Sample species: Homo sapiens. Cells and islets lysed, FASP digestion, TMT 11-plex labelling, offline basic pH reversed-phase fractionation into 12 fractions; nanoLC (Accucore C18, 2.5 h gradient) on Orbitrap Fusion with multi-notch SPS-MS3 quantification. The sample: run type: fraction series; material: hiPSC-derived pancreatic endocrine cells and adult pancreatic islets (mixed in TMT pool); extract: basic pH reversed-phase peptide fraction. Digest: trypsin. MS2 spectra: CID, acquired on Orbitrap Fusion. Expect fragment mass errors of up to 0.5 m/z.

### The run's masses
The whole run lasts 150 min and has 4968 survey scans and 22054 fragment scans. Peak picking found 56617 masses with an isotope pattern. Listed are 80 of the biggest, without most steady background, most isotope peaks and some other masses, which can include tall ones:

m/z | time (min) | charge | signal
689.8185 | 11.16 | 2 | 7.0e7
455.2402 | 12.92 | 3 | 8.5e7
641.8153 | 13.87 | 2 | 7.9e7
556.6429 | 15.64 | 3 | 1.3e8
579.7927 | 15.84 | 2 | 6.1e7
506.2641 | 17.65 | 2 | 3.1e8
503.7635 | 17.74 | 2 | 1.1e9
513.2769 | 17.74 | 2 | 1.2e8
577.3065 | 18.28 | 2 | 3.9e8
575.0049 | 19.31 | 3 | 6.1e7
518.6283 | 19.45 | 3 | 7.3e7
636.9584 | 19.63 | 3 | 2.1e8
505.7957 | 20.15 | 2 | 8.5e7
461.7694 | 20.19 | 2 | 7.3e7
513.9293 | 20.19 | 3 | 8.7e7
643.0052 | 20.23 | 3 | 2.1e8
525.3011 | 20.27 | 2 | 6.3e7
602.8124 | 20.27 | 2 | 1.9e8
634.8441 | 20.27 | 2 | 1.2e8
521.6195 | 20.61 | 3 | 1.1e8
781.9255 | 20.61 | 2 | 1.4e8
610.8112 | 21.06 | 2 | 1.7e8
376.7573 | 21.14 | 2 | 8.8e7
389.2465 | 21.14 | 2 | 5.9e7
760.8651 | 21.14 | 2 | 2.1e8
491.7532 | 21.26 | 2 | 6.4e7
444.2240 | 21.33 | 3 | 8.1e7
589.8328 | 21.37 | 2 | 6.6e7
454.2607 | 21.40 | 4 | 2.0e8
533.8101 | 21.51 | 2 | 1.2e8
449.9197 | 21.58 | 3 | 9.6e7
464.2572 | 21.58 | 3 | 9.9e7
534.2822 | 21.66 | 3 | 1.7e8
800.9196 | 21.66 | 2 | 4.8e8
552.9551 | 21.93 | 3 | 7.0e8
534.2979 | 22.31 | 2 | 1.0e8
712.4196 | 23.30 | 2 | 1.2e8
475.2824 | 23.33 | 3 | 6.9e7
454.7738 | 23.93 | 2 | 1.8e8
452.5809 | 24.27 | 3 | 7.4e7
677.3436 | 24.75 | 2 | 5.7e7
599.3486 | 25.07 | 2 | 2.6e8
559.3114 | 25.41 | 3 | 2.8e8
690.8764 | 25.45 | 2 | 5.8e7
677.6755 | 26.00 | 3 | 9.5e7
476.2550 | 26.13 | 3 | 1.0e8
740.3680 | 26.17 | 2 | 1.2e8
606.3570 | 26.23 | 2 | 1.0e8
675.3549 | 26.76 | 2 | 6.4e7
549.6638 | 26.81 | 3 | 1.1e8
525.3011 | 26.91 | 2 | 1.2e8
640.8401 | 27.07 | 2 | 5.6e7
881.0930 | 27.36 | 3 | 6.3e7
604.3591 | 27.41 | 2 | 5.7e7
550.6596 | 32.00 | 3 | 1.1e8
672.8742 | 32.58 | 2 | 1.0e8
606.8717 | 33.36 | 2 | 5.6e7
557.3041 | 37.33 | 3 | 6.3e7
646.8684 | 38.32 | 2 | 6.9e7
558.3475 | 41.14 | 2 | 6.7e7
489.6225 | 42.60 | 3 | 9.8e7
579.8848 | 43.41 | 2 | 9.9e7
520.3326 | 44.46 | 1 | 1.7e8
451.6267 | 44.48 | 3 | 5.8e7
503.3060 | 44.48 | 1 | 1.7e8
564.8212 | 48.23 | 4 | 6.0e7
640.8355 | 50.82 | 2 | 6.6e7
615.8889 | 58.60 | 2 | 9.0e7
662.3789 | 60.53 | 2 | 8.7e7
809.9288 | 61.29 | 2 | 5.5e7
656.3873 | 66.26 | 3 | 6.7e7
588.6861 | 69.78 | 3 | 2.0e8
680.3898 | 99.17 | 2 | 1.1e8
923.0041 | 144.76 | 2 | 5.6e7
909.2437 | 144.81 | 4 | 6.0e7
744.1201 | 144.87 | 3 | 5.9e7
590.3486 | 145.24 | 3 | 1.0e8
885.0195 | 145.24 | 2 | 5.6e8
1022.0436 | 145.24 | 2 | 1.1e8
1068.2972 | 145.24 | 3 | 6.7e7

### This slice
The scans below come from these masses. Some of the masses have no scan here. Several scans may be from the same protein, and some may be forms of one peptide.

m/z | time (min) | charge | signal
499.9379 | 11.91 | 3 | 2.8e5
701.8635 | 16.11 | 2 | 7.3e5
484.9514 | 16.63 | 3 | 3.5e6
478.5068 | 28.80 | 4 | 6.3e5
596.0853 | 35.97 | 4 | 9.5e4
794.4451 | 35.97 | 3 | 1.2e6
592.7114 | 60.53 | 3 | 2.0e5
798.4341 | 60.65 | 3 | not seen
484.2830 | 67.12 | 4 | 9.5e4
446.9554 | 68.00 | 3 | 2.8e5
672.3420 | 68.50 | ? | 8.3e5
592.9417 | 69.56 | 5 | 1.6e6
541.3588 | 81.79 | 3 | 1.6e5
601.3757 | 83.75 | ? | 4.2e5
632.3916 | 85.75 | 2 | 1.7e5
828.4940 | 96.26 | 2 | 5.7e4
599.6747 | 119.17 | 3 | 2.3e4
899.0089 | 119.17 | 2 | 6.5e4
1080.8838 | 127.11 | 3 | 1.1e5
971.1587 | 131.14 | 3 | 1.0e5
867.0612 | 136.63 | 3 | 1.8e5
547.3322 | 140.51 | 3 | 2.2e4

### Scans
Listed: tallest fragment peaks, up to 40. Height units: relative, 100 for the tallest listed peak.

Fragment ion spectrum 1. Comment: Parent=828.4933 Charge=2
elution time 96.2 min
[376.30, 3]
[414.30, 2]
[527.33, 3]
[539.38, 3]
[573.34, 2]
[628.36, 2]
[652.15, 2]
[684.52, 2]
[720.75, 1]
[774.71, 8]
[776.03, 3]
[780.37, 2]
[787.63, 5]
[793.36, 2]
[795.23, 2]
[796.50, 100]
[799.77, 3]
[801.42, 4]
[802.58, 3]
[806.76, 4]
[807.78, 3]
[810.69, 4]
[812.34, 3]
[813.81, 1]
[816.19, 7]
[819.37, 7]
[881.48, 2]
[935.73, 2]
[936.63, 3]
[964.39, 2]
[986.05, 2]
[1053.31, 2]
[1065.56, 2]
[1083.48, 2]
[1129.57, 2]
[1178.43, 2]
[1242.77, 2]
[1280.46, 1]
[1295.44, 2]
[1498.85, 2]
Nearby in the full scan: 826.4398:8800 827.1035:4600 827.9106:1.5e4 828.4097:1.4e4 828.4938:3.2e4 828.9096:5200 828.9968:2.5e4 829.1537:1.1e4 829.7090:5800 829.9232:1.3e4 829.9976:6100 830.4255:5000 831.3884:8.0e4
Proposed sequence: [+229.1629]-AILTM[+15.9949]TQLYK[+229.1629] (90%)
Protein: Symplekin (SYMPK, Q92797)
Ions assigned: 376.30 y1, 414.30 b2, 527.33 b3, 539.38 y2, 628.36 b4, 780.37 y4, 1129.57 y7, 1242.77 y8

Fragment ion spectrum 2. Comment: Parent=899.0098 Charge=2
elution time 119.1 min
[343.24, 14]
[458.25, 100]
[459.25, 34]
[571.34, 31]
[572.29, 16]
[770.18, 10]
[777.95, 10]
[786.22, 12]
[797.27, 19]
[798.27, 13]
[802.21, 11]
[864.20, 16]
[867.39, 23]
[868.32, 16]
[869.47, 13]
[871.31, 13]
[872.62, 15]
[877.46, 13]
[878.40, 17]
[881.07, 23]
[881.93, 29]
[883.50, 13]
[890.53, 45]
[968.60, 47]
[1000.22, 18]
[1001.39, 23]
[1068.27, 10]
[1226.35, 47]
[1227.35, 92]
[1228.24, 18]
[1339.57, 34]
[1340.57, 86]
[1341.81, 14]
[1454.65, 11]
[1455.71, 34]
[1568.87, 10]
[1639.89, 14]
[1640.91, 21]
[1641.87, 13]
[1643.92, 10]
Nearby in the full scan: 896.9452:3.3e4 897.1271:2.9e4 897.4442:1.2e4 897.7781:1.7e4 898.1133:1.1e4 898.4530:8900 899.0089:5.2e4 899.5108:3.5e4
Proposed sequence: [+229.1629]-IDLPEAQANLSQLR (90%)
Protein: Mitochondrial ribosome-associated GTPase 2 (MTG2, Q9H4K7)
Ions assigned: 343.24 b1, 458.25 b2, 459.25 b2 isotope, 571.34 b3, 572.29 b3 isotope, 797.27 b5, 1000.22 y9, 1226.35 y11, 1339.57 y12, 1454.65 y13

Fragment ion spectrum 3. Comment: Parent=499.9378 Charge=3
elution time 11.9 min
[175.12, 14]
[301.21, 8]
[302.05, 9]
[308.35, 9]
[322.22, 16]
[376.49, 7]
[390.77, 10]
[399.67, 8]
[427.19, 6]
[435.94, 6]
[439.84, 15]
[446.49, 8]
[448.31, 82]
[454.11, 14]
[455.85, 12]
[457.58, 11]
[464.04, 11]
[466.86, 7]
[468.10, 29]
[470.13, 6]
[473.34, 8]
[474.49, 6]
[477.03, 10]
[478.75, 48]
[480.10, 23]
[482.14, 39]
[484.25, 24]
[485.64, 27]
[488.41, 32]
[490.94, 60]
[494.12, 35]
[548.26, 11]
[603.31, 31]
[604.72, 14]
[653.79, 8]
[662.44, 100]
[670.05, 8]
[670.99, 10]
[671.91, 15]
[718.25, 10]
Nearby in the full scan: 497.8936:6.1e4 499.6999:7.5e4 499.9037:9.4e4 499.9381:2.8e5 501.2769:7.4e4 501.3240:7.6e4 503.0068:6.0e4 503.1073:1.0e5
Proposed sequence: [+229.1629]-RQEHDISLDR (99%)
Protein: Symplekin (SYMPK, Q92797)
Ions assigned: 175.12 y1, 302.05 y5++, 322.22 b3++, 390.77 b4++, 448.31 b5++, 494.12 p-H2O+++, 603.31 y5, 604.72 b8++, 662.44 b9++, 718.25 y6

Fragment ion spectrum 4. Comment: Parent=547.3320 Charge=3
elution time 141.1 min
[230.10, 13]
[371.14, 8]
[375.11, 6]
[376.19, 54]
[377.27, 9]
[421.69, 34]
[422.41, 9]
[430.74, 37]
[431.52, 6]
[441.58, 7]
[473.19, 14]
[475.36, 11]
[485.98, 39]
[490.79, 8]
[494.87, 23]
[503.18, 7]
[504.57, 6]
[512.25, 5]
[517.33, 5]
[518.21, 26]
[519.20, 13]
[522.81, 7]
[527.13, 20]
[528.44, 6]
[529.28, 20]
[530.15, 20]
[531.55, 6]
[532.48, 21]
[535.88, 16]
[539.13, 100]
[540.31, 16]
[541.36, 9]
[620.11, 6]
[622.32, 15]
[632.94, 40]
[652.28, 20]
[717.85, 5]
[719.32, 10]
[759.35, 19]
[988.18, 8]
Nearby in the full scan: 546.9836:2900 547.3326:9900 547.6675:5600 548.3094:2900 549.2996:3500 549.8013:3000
Compared with scan 1, the neutral mass is about 16.00 Da lighter. The peaks in common include scan 1's b3, y1 and y2.
Proposed sequence: [+229.1629]-AILTMTQLYK[+229.1629] (99%)
Protein: Symplekin (SYMPK, Q92797)
Ions assigned: 371.14 b5-H2O++, 376.19 y1, 377.27 y1 isotope, 421.69 b6-H2O++, 430.74 b6++, 485.98 b7-H2O++, 494.87 b7++, 527.13 b3, 539.13 y2, 540.31 y2 isotope, 632.94 b9++, 652.28 y3, 759.35 b5

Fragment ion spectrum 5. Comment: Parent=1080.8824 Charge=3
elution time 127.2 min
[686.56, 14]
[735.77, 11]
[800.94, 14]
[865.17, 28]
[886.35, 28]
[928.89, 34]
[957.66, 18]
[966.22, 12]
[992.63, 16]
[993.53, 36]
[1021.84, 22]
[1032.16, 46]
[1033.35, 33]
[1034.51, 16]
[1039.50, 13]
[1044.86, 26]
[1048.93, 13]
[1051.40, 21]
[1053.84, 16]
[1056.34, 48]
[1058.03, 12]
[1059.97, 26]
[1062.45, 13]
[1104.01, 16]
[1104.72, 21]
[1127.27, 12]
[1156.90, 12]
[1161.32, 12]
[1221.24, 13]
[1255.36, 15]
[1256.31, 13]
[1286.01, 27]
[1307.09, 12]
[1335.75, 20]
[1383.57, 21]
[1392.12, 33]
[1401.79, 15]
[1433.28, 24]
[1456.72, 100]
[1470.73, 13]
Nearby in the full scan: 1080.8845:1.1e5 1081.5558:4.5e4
Proposed sequence: [+229.1629]-RESAASGLGGLLEEEGAGAGAAQEEVLEPGR via the M+1 peak (90%)
Protein: 182 kDa tankyrase-1-binding protein (TNKS1BP1, Q9C0C2)
Ions assigned: 735.77 b13++, 865.17 b15++, 928.89 b17++, 957.66 b18++, 1021.84 b20++, 1056.34 y9, 1127.27 y10, 1156.90 b23++, 1221.24 b24++, 1255.36 y12, 1256.31 y12 isotope, 1286.01 b25++, 1383.57 y14, 1392.12 b27++, 1456.72 b28++, 1470.73 b13

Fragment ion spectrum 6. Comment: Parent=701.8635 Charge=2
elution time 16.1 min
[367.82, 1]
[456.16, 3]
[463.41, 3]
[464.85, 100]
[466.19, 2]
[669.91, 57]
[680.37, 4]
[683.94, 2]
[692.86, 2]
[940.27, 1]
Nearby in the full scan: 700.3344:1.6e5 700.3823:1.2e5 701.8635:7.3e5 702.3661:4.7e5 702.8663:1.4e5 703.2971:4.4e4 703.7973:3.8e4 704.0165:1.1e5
Proposed sequence: [+42.0106]-M[+15.9949]VADPPRDSK[+229.1629] (60%)
Protein: Neutral amino acid transporter B(0) (SLC1A5, Q15758), if the peptide is right
Ions assigned: 463.41 y2, 464.85 y6++, 692.86 p-H2O++, 940.27 b8

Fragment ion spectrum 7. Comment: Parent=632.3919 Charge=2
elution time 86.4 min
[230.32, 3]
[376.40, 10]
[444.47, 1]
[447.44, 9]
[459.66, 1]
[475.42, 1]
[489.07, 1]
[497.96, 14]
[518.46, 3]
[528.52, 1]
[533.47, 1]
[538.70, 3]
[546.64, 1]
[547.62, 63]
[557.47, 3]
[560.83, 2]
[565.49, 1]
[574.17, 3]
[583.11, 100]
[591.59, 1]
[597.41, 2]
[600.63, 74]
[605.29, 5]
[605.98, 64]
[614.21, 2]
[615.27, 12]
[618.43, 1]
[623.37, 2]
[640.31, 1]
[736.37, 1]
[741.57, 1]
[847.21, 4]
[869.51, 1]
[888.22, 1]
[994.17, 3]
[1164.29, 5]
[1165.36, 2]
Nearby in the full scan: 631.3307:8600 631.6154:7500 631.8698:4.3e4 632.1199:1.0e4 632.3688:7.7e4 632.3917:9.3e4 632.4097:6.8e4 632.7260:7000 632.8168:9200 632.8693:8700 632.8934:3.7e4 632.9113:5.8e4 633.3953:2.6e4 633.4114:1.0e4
Proposed sequence: [+229.1629]-TILM[+15.9949]SPK[+229.1629] (60%)
Protein: ATP-dependent RNA helicase DHX33 (DHX33, Q9H6R0), if the peptide is right
Ions assigned: 376.40 y1, 557.47 b3

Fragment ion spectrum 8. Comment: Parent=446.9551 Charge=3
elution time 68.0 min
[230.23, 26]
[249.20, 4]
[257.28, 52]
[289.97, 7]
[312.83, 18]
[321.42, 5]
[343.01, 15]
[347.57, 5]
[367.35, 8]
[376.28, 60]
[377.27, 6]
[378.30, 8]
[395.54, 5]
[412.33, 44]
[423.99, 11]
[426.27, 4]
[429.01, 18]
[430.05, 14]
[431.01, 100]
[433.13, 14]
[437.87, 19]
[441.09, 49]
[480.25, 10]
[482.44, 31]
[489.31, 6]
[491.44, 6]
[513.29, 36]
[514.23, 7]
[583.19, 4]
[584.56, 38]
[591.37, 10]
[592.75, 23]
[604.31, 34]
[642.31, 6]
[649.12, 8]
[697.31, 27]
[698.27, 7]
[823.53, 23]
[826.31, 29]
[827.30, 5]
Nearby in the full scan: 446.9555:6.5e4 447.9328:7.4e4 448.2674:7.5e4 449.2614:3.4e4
Proposed sequence: [+229.1629]-LLGALEHK[+229.1629] (99%)
Protein: ATP-dependent RNA helicase DHX33 (DHX33, Q9H6R0) (or a close relative)
Ions assigned: 257.28 y2++ or b3++, 343.01 b1, 376.28 y1, 377.27 y1 isotope, 378.30 y4++, 433.13 y6-H2O++, 441.09 p-H2O+++, 482.44 b7++, 513.29 y2 or b3, 642.31 y3, 697.31 b5, 698.27 b5 isotope, 826.31 y5 or b6

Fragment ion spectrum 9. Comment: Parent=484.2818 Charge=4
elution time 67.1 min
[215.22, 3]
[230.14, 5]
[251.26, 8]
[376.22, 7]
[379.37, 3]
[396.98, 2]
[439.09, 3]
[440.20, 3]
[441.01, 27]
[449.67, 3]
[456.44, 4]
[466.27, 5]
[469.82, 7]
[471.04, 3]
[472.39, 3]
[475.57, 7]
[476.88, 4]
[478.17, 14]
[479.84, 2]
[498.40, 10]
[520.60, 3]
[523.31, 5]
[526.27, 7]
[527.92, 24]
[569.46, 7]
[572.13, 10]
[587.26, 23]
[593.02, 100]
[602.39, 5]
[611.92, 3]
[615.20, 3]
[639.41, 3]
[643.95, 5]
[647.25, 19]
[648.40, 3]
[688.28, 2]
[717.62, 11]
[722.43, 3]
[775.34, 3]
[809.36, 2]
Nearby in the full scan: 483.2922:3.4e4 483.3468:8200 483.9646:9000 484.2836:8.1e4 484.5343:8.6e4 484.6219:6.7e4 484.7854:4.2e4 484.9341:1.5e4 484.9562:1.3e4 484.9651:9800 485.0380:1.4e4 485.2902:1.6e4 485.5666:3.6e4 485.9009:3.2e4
Proposed sequence: [+229.1629]-RDFGSFDK[+229.1629]FK[+229.1629] (99%)
Protein: Superoxide dismutase [Mn], mitochondrial (SOD2, P04179)
Ions assigned: 376.22 y1, 441.01 y3++, 498.40 y4++, 523.31 y2, 527.92 b7++, 572.13 y5++, 643.95 y7++, 717.62 y8++

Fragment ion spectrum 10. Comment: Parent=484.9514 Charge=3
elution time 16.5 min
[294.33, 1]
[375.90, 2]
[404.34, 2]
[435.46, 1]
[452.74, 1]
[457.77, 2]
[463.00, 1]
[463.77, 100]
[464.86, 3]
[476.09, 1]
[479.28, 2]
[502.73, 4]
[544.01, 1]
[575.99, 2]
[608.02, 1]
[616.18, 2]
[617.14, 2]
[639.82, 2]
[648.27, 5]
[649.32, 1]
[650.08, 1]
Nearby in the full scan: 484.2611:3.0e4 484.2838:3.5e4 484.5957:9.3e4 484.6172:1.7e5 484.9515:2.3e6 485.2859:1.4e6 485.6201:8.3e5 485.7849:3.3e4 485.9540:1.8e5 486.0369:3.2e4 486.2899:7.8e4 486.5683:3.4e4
Proposed sequence: [+229.1629]-K[+229.1629]YGPVM[+15.9949]QR (90%)
Protein: Nck-associated protein 1 (NCKAP1, Q9Y2A7)
Ions assigned: 479.28 p-H2O+++, 502.73 b5++

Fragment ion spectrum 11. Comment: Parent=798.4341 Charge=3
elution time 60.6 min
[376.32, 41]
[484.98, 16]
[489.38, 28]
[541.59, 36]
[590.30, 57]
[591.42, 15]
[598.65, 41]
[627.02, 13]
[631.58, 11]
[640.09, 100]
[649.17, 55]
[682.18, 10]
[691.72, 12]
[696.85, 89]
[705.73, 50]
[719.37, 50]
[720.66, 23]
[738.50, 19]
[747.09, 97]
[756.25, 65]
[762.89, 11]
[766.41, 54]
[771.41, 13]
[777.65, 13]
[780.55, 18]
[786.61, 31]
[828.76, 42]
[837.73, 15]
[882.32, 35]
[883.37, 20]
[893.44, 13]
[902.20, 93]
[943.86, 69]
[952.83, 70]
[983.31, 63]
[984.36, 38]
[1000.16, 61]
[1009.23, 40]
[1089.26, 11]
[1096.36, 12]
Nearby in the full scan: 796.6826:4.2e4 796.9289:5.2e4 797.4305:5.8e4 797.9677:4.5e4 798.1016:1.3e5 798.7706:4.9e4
Proposed sequence: [+229.1629]-HSSGQQNLNTITYETLK[+229.1629] via the M+1 peak (90%)
Protein: DNA-directed RNA polymerase III subunit RPC9 (CRCP, O75575)
Ions assigned: 376.32 y1, 484.98 b7++, 489.38 y2, 541.59 b8++, 590.30 y3, 591.42 y3 isotope, 598.65 b9++, 649.17 b10++, 705.73 b11++, 719.37 y4, 756.25 b12++, 837.73 b13++, 882.32 y5, 883.37 y5 isotope, 902.20 b14++, 952.83 b15++, 983.31 y6, 984.36 y6 isotope, 1009.23 b16++

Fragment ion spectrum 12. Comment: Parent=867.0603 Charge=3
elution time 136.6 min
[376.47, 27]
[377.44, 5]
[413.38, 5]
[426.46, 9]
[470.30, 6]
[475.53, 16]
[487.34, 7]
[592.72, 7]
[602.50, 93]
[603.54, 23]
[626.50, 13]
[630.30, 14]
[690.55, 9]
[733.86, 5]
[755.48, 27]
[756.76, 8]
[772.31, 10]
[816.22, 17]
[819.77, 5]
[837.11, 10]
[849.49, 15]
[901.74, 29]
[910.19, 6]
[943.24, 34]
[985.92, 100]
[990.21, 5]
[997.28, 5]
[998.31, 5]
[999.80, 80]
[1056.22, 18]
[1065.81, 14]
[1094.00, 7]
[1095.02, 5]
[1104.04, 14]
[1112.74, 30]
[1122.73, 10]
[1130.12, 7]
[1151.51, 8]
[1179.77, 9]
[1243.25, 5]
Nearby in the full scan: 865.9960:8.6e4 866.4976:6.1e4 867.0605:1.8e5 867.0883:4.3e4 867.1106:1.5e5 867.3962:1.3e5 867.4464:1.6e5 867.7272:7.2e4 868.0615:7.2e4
Proposed sequence: [+42.0106]-AGAGGGGC[+57.0215]PAGGNDFQWC[+57.0215]FSQVK[+229.1629] (99%)
Protein: Serine/threonine-protein phosphatase 2A 55 kDa regulatory subunit B delta isoform (PPP2R2D, Q66LE6)
Ions assigned: 376.47 y1, 377.44 y1 isotope, 413.38 b6, 470.30 b7, 475.53 y2, 592.72 y7++, 630.30 b8, 690.55 y4, 819.77 y5-H2O, 901.74 y13++, 985.92 y15++, 990.21 b20-H2O++, 1065.81 y16++, 1094.00 y17++, 1112.74 b22++, 1122.73 y18++, 1151.51 y19++, 1179.77 y20++

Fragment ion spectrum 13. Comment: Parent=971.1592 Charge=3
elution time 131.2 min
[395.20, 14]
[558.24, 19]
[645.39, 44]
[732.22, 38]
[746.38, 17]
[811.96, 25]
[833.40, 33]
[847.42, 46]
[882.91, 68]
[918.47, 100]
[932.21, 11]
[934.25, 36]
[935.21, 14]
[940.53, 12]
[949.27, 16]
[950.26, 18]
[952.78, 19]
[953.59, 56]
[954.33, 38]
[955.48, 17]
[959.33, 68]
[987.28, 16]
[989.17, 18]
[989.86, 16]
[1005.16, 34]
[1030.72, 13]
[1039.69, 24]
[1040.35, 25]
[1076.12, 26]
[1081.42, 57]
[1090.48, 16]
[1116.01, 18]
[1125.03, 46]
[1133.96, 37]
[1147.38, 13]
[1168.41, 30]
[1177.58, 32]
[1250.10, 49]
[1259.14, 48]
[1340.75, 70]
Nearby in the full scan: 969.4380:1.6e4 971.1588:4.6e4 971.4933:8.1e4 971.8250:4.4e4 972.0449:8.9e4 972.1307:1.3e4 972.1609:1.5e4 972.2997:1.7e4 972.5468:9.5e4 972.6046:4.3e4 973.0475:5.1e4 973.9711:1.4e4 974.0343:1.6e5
Proposed sequence: [+229.1629]-HLLPNSGAAATSAAMAAAAATTSSYYGR (99%)
Protein: RNA-binding protein 4B (RBM4B, Q9BQ04)
Ions assigned: 395.20 y3, 558.24 y4, 645.39 y5 or y13++, 732.22 y6, 746.38 y15++ or b14++, 811.96 b15++, 833.40 y7, 847.42 b16++, 882.91 b17++, 918.47 b18++, 934.25 y8, 935.21 y8 isotope, 954.33 b19++, 987.28 y9-H2O, 989.86 b20++, 1005.16 y9, 1040.35 b21++, 1081.42 b22-H2O++, 1090.48 b9 or b22++, 1125.03 b23-H2O++, 1133.96 b23++, 1147.38 y11, 1168.41 b24-H2O++, 1177.58 b24++, 1250.10 b25-H2O++, 1259.14 b25++, 1340.75 b26++

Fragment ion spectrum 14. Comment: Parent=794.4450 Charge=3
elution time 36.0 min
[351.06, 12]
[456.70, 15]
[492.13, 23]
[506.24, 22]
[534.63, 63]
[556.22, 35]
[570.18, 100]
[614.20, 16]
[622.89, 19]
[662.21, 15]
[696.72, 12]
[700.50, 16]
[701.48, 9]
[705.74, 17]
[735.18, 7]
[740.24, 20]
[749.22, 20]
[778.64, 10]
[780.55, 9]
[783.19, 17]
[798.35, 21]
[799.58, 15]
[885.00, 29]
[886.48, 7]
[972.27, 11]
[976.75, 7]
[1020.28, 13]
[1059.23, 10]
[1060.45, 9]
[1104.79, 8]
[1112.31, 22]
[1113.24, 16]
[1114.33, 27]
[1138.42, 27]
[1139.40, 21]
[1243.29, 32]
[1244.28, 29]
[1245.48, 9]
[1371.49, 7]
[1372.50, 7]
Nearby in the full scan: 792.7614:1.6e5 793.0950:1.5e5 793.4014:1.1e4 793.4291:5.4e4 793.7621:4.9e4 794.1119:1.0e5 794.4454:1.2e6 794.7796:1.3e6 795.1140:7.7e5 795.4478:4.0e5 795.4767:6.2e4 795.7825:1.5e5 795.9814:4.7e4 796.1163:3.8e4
Proposed sequence: [+229.1629]-LK[+229.1629]PGGVGAPSSSSPSPSPSAR (99%)
Protein: Symplekin (SYMPK, Q92797)
Ions assigned: 351.06 y7++ or b2++, 534.63 b7++, 570.18 b8++, 614.20 y6, 662.21 b10++, 696.72 b11-NH3++ or b11-H2O++, 700.50 b2, 705.74 b11++, 740.24 b12-NH3++ or b12-H2O++, 749.22 b12++, 798.35 y8, 885.00 b15++ or y9, 972.27 y10, 976.75 b17++, 1020.28 y20++, 1059.23 y11, 1138.42 b8, 1139.40 b8 isotope, 1243.29 y13, 1244.28 y13 isotope, 1371.49 y15, 1372.50 y15 isotope

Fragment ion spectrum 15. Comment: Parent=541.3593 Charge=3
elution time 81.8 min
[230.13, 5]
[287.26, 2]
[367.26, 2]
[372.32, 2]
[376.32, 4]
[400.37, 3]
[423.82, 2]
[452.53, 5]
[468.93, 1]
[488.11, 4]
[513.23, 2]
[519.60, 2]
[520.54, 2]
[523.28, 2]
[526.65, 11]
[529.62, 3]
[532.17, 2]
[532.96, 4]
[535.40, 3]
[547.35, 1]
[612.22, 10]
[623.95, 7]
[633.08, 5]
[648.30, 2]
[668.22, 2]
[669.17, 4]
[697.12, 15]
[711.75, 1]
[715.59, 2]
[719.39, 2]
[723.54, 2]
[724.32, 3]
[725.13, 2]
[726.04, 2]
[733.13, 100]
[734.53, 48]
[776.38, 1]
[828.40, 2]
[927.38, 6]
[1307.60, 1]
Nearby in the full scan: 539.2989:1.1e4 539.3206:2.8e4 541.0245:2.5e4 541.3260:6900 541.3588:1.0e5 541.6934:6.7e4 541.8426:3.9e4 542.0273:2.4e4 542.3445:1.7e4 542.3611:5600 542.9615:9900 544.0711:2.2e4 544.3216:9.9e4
Proposed sequence: [+229.1629]-GIFTAGLK[+229.1629]K[+229.1629] (99%)
Protein: Isoform 3 of Phosphatidate cytidylyltransferase, mitochondrial (TAMM41, Q96BW9-3)
Ions assigned: 287.26 b1, 372.32 a2, 376.32 y1, 400.37 b2, 452.53 y4++, 488.11 y5++, 535.40 p-H2O+++, 547.35 b3, 612.22 y7++, 623.95 b8++, 719.39 b5, 733.13 y2

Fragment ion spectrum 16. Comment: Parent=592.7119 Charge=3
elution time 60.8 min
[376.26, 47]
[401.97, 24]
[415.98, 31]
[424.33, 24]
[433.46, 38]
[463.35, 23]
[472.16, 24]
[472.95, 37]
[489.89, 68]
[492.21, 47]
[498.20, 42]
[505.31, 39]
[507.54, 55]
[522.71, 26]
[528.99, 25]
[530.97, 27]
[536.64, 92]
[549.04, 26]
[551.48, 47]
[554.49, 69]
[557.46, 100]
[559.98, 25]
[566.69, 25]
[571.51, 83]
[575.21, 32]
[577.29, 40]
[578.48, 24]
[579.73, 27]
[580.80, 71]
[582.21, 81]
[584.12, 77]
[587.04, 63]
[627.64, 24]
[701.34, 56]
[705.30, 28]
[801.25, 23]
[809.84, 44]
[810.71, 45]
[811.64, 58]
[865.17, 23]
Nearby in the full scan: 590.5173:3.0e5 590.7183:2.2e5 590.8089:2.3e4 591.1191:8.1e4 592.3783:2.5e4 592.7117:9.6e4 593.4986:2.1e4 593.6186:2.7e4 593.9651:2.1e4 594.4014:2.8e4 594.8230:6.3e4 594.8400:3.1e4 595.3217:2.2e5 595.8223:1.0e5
Proposed sequence: [+229.1629]-K[+229.1629]GSVLQSIEK[+229.1629] (99%)
Protein: Ligand-dependent nuclear receptor-interacting factor 1 (LRIF1, Q5T3J3)
Ions assigned: 376.26 y1, 415.98 b4++, 463.35 b5-H2O++, 472.16 b5++, 505.31 y2, 536.64 b6++, 566.69 y8++, 579.73 b7++, 701.34 b9++, 705.30 y4

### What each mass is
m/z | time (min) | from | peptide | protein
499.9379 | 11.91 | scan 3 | [+229.1629]-RQEHDISLDR | SYMPK
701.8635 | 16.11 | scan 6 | [+42.0106]-M[+15.9949]VADPPRDSK[+229.1629] (uncertain) | SLC1A5, if the peptide is right
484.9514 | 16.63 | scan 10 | [+229.1629]-K[+229.1629]YGPVM[+15.9949]QR | NCKAP1
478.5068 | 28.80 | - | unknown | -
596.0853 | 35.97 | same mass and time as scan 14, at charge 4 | [+229.1629]-LK[+229.1629]PGGVGAPSSSSPSPSPSAR | SYMPK
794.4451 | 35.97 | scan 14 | [+229.1629]-LK[+229.1629]PGGVGAPSSSSPSPSPSAR | SYMPK
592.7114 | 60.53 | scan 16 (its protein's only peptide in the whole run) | [+229.1629]-K[+229.1629]GSVLQSIEK[+229.1629] | LRIF1 (rests on one peptide)
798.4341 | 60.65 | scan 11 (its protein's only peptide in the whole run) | [+229.1629]-HSSGQQNLNTITYETLK[+229.1629] via the M+1 peak | CRCP (rests on one peptide)
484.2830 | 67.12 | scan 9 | [+229.1629]-RDFGSFDK[+229.1629]FK[+229.1629] | SOD2
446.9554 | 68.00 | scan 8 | [+229.1629]-LLGALEHK[+229.1629] | DHX33 (or a close relative)
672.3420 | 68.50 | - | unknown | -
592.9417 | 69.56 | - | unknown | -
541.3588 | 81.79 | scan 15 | [+229.1629]-GIFTAGLK[+229.1629]K[+229.1629] | TAMM41
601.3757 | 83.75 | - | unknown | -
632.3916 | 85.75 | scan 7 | [+229.1629]-TILM[+15.9949]SPK[+229.1629] (uncertain) | DHX33, if the peptide is right
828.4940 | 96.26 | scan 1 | [+229.1629]-AILTM[+15.9949]TQLYK[+229.1629] | SYMPK
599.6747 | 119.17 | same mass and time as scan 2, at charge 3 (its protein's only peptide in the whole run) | [+229.1629]-IDLPEAQANLSQLR | MTG2 (rests on one peptide)
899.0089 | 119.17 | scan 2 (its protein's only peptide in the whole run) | [+229.1629]-IDLPEAQANLSQLR | MTG2 (rests on one peptide)
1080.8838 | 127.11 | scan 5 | [+229.1629]-RESAASGLGGLLEEEGAGAGAAQEEVLEPGR via the M+1 peak | TNKS1BP1
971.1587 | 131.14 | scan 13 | [+229.1629]-HLLPNSGAAATSAAMAAAAATTSSYYGR | RBM4B
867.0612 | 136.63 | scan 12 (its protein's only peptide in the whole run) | [+42.0106]-AGAGGGGC[+57.0215]PAGGNDFQWC[+57.0215]FSQVK[+229.1629] | PPP2R2D (rests on one peptide)
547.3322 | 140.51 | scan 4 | [+229.1629]-AILTMTQLYK[+229.1629] | SYMPK

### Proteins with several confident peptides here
- Scans 1, 3, 4 and 14: 3 peptides of Symplekin (SYMPK, Q92797). These scans cover residues 129-138, 206-215 and 1159-1179 of its 1274 residues.